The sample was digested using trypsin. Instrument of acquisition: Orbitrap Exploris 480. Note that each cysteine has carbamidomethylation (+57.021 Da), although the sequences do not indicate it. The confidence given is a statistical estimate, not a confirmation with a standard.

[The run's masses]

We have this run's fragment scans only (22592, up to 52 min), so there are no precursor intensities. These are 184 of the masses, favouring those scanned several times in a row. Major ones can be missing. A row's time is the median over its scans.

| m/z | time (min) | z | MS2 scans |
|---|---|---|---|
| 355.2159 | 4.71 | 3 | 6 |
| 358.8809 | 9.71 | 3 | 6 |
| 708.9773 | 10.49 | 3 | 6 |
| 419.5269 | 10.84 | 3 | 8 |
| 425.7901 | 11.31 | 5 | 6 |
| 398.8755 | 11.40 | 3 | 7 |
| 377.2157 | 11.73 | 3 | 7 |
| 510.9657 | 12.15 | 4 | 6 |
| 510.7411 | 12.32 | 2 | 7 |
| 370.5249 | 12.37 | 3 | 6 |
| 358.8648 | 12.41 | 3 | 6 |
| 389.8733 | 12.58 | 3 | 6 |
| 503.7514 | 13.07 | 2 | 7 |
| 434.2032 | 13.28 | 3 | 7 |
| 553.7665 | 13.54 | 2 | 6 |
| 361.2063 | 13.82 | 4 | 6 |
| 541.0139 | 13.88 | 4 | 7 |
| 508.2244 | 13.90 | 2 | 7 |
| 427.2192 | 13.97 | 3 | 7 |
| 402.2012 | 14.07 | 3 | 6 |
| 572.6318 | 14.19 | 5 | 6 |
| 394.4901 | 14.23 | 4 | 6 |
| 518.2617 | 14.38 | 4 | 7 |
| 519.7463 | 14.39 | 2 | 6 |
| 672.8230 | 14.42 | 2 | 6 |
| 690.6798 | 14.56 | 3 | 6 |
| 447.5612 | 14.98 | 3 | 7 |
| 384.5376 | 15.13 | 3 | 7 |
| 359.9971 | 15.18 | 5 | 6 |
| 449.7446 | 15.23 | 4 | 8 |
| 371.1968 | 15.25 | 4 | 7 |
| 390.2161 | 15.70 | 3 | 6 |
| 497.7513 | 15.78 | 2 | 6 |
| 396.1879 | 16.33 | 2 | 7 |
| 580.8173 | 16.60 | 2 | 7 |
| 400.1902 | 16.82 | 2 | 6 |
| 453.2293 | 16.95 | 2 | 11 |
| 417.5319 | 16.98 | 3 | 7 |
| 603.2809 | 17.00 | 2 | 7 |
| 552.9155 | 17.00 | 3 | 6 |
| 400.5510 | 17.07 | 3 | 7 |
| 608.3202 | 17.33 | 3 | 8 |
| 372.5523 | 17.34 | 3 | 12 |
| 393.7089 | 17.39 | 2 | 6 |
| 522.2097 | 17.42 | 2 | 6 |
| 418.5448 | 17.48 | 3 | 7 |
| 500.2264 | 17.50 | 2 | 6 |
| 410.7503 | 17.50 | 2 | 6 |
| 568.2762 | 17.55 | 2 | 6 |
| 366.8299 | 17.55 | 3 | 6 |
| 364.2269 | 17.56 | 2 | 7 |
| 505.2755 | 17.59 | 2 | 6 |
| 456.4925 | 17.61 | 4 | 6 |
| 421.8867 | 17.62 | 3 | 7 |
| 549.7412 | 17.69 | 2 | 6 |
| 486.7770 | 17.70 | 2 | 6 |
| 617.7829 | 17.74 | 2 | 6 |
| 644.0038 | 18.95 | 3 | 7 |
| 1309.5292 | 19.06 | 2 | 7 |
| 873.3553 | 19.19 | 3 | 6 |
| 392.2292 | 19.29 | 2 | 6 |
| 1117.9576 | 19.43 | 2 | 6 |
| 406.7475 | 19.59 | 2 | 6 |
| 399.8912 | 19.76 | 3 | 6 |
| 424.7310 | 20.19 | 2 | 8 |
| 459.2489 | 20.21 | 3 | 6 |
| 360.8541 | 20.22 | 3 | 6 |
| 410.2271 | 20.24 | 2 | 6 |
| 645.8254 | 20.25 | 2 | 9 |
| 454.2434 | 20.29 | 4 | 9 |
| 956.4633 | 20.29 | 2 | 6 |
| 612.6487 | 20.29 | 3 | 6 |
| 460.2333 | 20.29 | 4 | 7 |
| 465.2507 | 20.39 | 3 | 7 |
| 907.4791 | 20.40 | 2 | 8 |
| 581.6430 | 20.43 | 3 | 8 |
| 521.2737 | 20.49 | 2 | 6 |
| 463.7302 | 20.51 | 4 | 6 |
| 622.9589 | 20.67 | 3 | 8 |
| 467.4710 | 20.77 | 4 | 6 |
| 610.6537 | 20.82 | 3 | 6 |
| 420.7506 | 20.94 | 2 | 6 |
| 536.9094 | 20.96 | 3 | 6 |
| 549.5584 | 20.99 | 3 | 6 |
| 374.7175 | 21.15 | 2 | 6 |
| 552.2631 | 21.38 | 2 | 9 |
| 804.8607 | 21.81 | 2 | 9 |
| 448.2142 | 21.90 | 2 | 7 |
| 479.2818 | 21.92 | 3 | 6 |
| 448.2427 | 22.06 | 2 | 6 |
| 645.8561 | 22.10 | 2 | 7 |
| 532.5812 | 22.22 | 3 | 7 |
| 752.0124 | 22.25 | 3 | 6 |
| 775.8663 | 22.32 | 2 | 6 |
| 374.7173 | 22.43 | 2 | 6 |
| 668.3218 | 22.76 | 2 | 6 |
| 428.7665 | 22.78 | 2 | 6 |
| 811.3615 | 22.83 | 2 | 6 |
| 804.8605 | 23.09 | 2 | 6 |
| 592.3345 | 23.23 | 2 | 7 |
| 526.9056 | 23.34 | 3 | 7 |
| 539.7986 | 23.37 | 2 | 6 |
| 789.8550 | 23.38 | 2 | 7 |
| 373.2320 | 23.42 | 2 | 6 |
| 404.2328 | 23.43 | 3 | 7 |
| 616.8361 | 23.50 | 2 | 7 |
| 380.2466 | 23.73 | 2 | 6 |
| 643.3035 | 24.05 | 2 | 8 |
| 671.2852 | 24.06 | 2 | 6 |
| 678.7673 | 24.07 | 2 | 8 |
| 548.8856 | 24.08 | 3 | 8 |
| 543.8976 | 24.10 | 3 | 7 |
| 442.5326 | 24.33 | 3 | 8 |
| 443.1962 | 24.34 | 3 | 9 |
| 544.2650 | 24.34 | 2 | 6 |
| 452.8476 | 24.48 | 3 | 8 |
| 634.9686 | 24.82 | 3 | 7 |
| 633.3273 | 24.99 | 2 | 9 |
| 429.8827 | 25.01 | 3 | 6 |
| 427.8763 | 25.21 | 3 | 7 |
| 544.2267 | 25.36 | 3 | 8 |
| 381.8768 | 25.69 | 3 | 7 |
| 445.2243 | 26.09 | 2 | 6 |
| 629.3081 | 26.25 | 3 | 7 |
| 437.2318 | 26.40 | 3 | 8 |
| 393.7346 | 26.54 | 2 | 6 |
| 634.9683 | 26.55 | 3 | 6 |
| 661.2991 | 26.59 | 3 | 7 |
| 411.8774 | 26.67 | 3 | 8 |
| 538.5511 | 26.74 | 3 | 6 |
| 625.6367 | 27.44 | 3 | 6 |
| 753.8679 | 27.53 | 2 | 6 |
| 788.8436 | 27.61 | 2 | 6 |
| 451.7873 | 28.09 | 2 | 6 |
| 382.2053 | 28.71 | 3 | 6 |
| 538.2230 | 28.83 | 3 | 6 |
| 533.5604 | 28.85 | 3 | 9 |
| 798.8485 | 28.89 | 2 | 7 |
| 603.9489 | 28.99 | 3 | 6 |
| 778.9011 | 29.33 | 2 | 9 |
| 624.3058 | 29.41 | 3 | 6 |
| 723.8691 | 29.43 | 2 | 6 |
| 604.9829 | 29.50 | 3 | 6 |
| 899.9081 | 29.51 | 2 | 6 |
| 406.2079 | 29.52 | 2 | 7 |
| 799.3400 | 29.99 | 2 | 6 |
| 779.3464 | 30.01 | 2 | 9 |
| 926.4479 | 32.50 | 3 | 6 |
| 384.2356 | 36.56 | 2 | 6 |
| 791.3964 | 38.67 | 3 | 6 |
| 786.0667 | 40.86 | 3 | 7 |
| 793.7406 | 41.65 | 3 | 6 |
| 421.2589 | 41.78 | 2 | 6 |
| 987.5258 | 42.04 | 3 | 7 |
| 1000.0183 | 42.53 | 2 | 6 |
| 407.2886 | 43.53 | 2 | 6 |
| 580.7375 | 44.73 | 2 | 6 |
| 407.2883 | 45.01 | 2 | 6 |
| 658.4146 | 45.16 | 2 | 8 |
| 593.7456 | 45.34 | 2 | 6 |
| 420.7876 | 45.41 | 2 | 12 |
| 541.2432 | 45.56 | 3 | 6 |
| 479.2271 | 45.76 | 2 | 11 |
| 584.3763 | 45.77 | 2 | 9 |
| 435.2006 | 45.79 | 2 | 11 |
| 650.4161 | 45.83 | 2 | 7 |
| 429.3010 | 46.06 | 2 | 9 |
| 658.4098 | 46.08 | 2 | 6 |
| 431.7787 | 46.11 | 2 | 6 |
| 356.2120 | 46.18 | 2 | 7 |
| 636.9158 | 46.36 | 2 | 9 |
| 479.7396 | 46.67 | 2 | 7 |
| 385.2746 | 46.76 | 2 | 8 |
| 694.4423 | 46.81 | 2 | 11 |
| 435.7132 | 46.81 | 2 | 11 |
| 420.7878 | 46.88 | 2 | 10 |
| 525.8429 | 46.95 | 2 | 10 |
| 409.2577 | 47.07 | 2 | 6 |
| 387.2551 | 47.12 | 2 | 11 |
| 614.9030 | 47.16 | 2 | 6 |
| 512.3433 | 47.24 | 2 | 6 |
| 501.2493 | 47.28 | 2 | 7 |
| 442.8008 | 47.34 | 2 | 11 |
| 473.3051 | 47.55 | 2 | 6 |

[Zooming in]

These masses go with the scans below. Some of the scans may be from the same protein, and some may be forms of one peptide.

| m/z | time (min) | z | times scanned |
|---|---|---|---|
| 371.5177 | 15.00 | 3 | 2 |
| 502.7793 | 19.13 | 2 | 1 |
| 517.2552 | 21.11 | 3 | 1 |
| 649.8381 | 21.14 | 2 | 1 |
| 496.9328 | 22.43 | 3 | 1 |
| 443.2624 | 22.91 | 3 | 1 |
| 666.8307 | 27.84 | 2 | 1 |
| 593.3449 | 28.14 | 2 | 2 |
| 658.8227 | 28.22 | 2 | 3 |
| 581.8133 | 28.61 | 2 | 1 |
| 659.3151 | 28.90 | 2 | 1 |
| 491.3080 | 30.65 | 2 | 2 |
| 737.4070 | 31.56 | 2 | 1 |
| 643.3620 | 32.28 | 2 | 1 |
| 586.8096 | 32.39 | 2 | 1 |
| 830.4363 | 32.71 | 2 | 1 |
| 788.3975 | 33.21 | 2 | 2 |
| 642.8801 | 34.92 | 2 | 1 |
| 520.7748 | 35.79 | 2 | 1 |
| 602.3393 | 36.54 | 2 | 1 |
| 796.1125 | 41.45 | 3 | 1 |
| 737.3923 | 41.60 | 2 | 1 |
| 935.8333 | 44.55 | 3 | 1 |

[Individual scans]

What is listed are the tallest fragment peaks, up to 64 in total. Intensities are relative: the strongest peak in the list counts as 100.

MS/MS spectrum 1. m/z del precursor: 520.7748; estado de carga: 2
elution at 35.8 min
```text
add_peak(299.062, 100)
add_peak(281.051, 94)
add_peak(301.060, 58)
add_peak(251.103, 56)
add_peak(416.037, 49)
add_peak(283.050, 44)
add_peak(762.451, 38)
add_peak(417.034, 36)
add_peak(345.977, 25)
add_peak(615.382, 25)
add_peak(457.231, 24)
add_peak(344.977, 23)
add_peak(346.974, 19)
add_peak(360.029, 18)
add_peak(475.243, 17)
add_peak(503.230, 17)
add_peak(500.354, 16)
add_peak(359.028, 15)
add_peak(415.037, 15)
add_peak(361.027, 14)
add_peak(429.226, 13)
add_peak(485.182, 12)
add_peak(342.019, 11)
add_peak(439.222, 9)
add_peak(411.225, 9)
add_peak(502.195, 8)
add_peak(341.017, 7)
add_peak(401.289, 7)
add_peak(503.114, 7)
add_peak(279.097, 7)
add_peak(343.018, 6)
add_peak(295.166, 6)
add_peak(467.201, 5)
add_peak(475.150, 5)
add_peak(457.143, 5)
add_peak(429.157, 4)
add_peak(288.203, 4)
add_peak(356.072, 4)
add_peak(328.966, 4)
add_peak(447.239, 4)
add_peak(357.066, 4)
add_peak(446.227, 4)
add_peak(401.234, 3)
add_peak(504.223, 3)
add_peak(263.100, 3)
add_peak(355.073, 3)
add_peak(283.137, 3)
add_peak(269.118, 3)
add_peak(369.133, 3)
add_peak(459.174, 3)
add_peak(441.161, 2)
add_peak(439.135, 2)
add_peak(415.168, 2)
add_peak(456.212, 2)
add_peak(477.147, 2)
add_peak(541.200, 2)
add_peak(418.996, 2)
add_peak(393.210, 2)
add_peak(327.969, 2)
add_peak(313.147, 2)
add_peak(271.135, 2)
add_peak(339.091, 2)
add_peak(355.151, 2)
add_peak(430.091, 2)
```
Leading candidate: DYFDVLIR
Confidence: high
Fragment ions:
mz,ion
251.10,a2
279.10,b2
288.20,y2
401.29,y3
500.35,y4
615.38,y5
762.45,y6

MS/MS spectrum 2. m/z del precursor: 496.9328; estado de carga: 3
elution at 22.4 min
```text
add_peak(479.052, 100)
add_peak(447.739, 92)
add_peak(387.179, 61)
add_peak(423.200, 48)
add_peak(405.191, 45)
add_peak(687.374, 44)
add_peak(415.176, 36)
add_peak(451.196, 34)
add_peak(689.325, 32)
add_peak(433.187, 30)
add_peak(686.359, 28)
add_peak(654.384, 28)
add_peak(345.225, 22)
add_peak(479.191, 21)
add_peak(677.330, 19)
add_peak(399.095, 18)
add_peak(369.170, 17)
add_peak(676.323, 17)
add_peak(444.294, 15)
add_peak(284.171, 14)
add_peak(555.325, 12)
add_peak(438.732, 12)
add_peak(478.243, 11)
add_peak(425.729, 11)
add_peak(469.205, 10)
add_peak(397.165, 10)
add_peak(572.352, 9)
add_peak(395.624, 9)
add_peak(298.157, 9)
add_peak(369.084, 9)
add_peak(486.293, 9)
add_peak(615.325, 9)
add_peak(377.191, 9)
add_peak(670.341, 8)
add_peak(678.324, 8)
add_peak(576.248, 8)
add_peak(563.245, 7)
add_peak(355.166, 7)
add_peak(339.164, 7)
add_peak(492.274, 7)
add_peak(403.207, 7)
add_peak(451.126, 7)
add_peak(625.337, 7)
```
Leading candidate: M[Oxidation]NKGELIDQVAVR
Confidence: high
Fragment ions:
mz,ion
345.23,y3
444.29,y4
555.33,y5-NH3
572.35,y5
576.25,b5
670.34,y6-NH3
687.37,y6
689.33,b6

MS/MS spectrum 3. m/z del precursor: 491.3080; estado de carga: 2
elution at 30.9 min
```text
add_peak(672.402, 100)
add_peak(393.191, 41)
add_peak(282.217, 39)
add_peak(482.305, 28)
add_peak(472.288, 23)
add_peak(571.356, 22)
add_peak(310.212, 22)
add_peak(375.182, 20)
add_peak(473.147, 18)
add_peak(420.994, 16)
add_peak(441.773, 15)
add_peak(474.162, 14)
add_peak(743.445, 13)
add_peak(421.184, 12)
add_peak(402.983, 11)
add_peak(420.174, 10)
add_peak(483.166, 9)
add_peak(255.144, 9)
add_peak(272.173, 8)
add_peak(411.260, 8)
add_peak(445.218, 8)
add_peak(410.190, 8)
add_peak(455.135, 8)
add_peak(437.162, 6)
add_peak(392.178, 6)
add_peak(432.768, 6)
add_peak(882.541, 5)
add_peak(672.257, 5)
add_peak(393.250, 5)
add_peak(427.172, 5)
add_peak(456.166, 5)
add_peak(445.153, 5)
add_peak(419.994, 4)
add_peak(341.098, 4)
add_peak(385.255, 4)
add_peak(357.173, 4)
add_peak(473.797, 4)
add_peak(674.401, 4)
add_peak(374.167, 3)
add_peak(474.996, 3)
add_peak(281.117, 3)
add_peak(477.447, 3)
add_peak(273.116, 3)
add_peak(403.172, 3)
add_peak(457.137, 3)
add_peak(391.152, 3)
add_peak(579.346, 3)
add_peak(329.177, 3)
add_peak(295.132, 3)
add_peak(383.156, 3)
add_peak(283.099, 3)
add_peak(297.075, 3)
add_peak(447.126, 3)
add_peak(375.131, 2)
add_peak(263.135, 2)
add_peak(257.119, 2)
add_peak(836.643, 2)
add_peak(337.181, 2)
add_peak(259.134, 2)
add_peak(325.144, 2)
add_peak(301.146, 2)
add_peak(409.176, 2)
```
Leading candidate: no confident match

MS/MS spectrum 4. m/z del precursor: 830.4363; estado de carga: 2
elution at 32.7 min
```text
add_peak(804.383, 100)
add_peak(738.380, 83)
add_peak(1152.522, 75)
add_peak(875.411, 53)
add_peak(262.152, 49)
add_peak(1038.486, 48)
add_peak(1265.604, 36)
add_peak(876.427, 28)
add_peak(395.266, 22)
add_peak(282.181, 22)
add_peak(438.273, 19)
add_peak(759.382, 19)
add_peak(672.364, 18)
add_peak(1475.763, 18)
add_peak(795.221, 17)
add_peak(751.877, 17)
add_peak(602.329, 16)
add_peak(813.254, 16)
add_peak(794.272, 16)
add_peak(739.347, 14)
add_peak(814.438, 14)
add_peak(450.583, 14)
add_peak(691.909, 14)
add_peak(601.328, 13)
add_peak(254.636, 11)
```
Leading candidate: ALPLLNYAPTTQN[Deamidated]SR
Confidence: high
Fragment ions:
mz,ion
262.15,y2
282.18,b3
395.27,b4
438.27,internal PLLN
738.38,y13++
804.38,y7
875.41,y8
1038.49,y9
1152.52,y10
1265.60,y11
1475.76,y13

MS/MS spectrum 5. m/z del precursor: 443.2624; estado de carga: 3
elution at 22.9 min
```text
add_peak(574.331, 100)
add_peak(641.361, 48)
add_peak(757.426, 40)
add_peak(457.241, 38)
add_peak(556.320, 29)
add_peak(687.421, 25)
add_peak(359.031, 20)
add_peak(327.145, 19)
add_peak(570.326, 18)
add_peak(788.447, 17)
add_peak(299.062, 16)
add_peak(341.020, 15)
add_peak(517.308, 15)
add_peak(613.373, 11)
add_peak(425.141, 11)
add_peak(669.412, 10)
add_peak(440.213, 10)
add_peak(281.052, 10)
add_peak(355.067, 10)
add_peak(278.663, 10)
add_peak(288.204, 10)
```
Leading candidate: KEQALALGTQLR
Confidence: high
Fragment ions:
mz,ion
278.66,y5-H2O++
288.20,y2
440.21,b4-NH3
457.24,b4
517.31,y4
556.32,y5-H2O
570.33,b5
574.33,y5
641.36,b6
669.41,y6-H2O
687.42,y6

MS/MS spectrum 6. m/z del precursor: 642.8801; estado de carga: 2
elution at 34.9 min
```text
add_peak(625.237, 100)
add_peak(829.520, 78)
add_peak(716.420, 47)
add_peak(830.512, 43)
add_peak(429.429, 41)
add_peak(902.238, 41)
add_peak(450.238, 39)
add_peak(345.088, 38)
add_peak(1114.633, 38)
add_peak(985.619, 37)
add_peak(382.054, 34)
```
Leading candidate: VAEGVISELIVR
Confidence: fairly high
Fragment ions:
mz,ion
716.42,y6
829.52,y7
985.62,y9
1114.63,y10

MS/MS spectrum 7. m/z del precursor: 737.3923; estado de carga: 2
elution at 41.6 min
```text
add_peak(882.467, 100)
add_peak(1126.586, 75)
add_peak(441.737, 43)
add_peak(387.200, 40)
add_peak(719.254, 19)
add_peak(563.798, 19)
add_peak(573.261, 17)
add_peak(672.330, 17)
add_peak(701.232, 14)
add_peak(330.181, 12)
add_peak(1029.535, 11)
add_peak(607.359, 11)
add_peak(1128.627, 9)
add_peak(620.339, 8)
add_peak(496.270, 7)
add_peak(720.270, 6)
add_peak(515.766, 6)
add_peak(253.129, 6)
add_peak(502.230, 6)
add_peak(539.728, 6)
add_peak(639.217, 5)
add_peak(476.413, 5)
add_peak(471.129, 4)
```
Leading candidate: FSLPFPLVADPDR
Confidence: high
Fragment ions:
mz,ion
330.18,b3-H2O
387.20,y3
441.74,y8++
502.23,y4
563.80,y10++
573.26,y5
620.34,y11++
672.33,y6
882.47,y8
1029.54,y9
1126.59,y10

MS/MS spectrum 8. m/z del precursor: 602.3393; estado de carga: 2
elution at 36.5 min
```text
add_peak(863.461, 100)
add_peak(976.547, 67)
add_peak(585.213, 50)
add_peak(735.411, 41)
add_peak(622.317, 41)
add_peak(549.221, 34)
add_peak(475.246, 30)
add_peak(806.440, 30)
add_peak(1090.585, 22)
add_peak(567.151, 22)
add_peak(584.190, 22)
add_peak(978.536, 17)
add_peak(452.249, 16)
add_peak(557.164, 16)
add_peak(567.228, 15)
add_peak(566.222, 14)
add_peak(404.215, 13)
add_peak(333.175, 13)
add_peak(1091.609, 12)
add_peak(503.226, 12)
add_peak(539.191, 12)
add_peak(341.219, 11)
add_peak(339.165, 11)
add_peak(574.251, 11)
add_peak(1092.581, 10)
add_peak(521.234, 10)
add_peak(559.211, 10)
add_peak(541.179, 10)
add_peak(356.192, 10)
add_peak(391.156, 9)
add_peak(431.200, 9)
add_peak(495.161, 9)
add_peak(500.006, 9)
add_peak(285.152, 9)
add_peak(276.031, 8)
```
Leading candidate: INLGALFAADAK
Confidence: high
Fragment ions:
mz,ion
333.18,y3
341.22,b3
356.19,internal NLGA
404.22,y4
452.25,b5-NH3
475.25,y5
622.32,y6
735.41,y7
806.44,y8
863.46,y9
976.55,y10
1090.59,y11

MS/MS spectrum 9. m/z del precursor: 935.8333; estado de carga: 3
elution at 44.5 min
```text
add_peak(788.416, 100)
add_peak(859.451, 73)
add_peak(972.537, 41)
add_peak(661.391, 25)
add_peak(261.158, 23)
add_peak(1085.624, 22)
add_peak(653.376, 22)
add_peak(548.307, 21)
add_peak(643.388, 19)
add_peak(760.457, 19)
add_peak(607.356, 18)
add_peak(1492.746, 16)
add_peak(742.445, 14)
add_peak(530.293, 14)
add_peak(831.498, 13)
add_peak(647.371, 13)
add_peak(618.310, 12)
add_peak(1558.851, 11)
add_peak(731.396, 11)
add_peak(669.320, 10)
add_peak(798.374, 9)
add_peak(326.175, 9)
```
Leading candidate: IVTYALVAGGTGPIDEYLLAGLDEINK
Confidence: fairly high
Fragment ions:
mz,ion
261.16,y2
530.29,b5-H2O
548.31,b5
618.31,y5
643.39,b6-H2O
661.39,b6
731.40,y6
742.45,b7-H2O
760.46,b7
788.42,y7
831.50,b8
859.45,y8
972.54,y9
1085.62,y10
1492.75,y13

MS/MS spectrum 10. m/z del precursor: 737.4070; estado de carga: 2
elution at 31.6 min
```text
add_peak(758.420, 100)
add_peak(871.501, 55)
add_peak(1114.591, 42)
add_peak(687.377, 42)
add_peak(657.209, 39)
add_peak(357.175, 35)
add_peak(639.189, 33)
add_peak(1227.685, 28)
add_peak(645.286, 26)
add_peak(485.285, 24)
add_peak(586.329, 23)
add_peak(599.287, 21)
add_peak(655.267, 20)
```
Leading candidate: FVLDQLATTPAAAR
Confidence: high
Fragment ions:
mz,ion
357.18,internal LDQ
485.29,y5
586.33,y6
687.38,y7
758.42,y8
871.50,y9
1114.59,y11
1227.69,y12

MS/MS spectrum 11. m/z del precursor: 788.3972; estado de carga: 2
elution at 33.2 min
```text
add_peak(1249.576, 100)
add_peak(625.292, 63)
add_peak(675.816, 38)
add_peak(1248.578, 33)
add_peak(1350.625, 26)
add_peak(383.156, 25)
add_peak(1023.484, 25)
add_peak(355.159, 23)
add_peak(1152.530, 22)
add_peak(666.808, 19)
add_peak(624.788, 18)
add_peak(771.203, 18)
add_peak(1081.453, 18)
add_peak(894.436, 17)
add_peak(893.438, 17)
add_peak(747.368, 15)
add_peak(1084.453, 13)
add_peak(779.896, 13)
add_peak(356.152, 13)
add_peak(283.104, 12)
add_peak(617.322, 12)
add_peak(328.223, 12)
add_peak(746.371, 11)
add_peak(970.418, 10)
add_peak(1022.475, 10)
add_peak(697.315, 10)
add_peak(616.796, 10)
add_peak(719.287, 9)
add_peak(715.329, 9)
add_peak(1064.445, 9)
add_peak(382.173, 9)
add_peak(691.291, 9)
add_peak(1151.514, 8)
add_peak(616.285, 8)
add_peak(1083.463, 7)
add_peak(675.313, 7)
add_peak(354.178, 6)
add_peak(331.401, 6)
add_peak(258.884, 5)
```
Leading candidate: LLTPEEFEAIEER
Confidence: high
Fragment ions:
mz,ion
328.22,b3
616.29,y10-NH3++
617.32,y5
624.79,y10++
666.81,y11-NH3++
675.31,y11++
746.37,y6
779.90,precursor-NH3++
893.44,y7
894.44,y7 13C
1022.48,y8
1151.51,y9
1248.58,y10

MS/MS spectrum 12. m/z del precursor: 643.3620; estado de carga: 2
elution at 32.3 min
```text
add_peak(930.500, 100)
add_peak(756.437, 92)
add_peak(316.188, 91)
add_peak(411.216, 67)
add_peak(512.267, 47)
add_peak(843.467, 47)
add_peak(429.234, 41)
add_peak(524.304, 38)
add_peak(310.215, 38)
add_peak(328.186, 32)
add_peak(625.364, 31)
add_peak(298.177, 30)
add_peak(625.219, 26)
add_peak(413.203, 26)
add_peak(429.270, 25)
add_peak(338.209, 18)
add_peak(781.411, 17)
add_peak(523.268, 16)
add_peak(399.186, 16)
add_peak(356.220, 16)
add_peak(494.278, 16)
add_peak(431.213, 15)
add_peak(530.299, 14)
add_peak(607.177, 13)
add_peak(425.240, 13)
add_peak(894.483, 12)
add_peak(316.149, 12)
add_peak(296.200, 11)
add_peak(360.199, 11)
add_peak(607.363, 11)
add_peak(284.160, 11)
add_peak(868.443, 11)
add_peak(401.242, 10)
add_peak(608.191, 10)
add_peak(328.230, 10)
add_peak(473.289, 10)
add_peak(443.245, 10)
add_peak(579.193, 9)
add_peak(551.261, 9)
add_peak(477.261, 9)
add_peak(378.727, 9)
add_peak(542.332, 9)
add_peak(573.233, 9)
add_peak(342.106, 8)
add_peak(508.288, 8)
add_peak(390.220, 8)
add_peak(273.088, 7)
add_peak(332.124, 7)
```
Leading candidate: [Acetyl]-VTLSSPSVIAGGR
Confidence: fairly high
Fragment ions:
mz,ion
284.16,internal PSV
338.21,b3-H2O
356.22,b3
360.20,y4
378.73,y8++
425.24,b4-H2O
443.25,b4
473.29,y5
512.27,b5-H2O
756.44,y8
843.47,y9
930.50,y10

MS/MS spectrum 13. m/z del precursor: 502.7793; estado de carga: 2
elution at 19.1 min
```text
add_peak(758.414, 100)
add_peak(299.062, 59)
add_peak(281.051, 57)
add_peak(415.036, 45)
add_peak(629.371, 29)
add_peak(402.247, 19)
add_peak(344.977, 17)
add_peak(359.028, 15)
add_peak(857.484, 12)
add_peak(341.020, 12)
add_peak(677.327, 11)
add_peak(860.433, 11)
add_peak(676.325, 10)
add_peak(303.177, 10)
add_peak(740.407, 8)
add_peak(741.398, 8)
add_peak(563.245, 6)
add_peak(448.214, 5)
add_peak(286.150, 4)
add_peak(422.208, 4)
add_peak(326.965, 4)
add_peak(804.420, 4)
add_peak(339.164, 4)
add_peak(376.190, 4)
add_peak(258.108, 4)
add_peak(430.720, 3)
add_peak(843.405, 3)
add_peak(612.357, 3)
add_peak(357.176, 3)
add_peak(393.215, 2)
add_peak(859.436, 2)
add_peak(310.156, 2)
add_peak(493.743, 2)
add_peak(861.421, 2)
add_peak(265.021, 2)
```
Leading candidate: FVEQVVQR
Confidence: high
Fragment ions:
mz,ion
258.11,internal EQ
286.15,y2-NH3
303.18,y2
339.16,internal VEQ-H2O
357.18,internal VEQ
376.19,b3
402.25,y3
629.37,y5
740.41,y6-H2O
741.40,y6-NH3
758.41,y6
857.48,y7

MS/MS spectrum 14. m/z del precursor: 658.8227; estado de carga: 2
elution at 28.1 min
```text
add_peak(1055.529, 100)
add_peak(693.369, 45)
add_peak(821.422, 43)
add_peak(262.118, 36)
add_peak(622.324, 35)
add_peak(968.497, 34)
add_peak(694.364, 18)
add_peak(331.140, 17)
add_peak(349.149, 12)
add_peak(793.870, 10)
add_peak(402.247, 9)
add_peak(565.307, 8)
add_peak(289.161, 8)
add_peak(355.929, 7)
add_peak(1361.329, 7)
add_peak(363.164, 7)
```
Leading candidate: NFSFQAGYINR
Confidence: high
Fragment ions:
mz,ion
262.12,b2
289.16,y2
331.14,b3-H2O
349.15,b3
363.16,internal SFQ
402.25,y3
565.31,y4
622.32,y5
693.37,y6
821.42,y7
968.50,y8
1055.53,y9

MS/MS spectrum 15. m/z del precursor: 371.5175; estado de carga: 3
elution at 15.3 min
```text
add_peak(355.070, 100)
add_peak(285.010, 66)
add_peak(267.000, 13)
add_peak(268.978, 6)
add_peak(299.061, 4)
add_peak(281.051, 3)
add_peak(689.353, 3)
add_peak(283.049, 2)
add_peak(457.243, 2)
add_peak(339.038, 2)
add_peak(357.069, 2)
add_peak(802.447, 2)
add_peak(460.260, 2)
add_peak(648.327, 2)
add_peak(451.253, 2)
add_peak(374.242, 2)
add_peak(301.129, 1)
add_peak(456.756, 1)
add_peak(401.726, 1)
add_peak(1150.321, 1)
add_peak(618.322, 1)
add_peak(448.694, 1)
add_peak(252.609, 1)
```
Leading candidate: not identified

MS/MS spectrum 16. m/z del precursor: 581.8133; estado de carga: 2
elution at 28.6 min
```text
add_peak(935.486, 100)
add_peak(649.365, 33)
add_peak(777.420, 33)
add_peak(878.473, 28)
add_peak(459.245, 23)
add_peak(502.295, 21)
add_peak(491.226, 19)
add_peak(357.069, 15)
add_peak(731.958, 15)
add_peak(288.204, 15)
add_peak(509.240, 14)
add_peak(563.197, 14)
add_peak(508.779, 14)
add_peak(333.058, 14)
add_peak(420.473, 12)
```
Leading candidate: AGVGTQFDVLR
Confidence: high
Fragment ions:
mz,ion
288.20,y2
459.25,y8-H2O++
502.30,y4
508.78,y9-H2O++
649.37,y5
777.42,y6
878.47,y7
935.49,y8

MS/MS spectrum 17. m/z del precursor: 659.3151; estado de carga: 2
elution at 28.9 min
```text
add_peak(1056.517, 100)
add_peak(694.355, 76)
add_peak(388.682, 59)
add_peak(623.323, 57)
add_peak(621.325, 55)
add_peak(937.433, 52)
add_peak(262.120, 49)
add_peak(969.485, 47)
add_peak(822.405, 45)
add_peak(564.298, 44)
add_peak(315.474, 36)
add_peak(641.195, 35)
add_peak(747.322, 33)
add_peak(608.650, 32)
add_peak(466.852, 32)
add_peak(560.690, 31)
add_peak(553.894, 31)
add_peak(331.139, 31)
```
Relative to scan 14, this peptide measures about 0.98 Da heavier. Recurring here: that scan's b2. Shifted by that mass: that scan's y5 to 623.32, y6 to 694.36, y8 to 969.49, y9 to 1056.52.
Leading candidate: NFSFQAGYIN[Deamidated]R
Confidence: fairly high
Fragment ions:
mz,ion
262.12,b2
331.14,b3-H2O
623.32,y5
694.36,y6
969.49,y8
1056.52,y9

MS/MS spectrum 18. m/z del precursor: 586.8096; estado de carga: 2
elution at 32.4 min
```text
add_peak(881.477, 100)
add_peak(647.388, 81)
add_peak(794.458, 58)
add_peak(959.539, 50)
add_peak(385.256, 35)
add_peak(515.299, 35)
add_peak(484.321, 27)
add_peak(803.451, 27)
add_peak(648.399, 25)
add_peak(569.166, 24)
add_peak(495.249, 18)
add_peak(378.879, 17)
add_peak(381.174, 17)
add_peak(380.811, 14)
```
Leading candidate: AGYSFYVPIR
Confidence: high
Fragment ions:
mz,ion
385.26,y3
484.32,y4
647.39,y5
794.46,y6
881.48,y7

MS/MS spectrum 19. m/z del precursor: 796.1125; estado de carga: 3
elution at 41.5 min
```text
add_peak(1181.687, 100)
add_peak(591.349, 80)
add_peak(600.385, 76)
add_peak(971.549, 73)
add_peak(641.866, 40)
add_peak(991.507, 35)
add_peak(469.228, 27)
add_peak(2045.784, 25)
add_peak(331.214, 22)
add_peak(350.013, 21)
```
Leading candidate: LVTYGVVSGDITPIEEIGIVGVR
Confidence: fairly high
Fragment ions:
mz,ion
331.21,y3
469.23,internal PIEE
591.35,y11++
600.39,y6
641.87,y12++
971.55,y9
991.51,b10
1181.69,y11

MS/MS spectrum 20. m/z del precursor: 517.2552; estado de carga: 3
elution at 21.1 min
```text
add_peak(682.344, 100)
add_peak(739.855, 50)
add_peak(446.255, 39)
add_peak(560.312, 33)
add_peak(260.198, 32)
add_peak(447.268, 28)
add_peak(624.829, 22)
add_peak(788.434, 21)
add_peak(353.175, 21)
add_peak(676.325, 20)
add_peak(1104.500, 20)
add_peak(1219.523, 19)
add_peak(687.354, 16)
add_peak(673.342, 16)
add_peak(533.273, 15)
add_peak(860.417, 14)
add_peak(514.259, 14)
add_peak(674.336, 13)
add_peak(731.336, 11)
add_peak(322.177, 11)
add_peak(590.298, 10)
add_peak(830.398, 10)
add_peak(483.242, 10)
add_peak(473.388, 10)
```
Leading candidate: ADDELRYPSGGELK
Confidence: high
Fragment ions:
mz,ion
260.20,y2
446.26,y4
514.26,internal DELR
560.31,y10++
624.83,y11++
673.34,y12-H2O++
682.34,y12++
687.35,y7
731.34,y13-NH3++
739.86,y13++
1104.50,b10

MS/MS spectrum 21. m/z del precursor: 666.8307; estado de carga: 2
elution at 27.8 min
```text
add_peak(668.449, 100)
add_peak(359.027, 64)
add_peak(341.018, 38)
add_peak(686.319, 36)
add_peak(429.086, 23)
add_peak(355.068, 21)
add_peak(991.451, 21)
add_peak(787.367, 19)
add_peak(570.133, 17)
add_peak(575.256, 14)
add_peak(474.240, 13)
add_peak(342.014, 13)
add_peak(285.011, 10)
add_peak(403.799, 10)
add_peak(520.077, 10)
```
Leading candidate: LDLGFTPDQGNR
Confidence: fairly high
Fragment ions:
mz,ion
474.24,y4
686.32,y6
787.37,y7
991.45,y9

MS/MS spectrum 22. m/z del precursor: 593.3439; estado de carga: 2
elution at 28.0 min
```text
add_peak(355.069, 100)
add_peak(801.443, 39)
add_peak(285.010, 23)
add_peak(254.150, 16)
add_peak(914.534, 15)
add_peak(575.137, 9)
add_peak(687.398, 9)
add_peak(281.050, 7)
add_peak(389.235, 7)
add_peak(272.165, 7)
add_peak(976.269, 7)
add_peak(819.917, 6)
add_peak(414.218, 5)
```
Leading candidate: ASLINAGGIIEK
Confidence: fairly high
Fragment ions:
mz,ion
254.15,b3-H2O
272.17,b3
389.24,y3
687.40,y7
801.44,y8
914.53,y9

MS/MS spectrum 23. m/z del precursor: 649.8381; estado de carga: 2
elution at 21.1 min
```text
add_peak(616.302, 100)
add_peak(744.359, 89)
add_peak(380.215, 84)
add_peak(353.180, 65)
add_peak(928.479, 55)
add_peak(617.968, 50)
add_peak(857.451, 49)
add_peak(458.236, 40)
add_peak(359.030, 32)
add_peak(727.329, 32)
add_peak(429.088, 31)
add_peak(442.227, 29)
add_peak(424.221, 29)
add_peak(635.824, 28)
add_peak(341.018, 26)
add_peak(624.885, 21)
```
Leading candidate: ELQALQGTPADR
Confidence: fairly high
Fragment ions:
mz,ion
353.18,b3-H2O
424.22,b4-H2O
442.23,b4
458.24,y4
616.30,y6
727.33,y7-NH3
744.36,y7
857.45,y8
928.48,y9

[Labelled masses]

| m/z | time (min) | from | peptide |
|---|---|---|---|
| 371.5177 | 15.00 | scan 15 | unassigned |
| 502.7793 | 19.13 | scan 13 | FVEQVVQR |
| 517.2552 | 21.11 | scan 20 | ADDELRYPSGGELK |
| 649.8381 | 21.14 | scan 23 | ELQALQGTPADR |
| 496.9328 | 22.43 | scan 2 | M[Oxidation]NKGELIDQVAVR |
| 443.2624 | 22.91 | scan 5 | KEQALALGTQLR |
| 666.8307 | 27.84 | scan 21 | LDLGFTPDQGNR |
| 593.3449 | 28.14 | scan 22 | ASLINAGGIIEK |
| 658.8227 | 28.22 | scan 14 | NFSFQAGYINR |
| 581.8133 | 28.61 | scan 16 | AGVGTQFDVLR |
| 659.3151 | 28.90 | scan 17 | NFSFQAGYIN[Deamidated]R |
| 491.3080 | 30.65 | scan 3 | unassigned |
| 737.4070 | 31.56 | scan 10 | FVLDQLATTPAAAR |
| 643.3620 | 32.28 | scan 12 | [Acetyl]-VTLSSPSVIAGGR |
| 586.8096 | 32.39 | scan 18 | AGYSFYVPIR |
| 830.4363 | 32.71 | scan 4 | ALPLLNYAPTTQN[Deamidated]SR |
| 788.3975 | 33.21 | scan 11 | LLTPEEFEAIEER |
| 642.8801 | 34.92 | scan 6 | VAEGVISELIVR |
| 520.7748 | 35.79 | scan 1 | DYFDVLIR |
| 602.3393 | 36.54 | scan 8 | INLGALFAADAK |
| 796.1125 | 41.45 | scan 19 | LVTYGVVSGDITPIEEIGIVGVR |
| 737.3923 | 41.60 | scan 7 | FSLPFPLVADPDR |
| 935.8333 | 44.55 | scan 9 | IVTYALVAGGTGPIDEYLLAGLDEINK |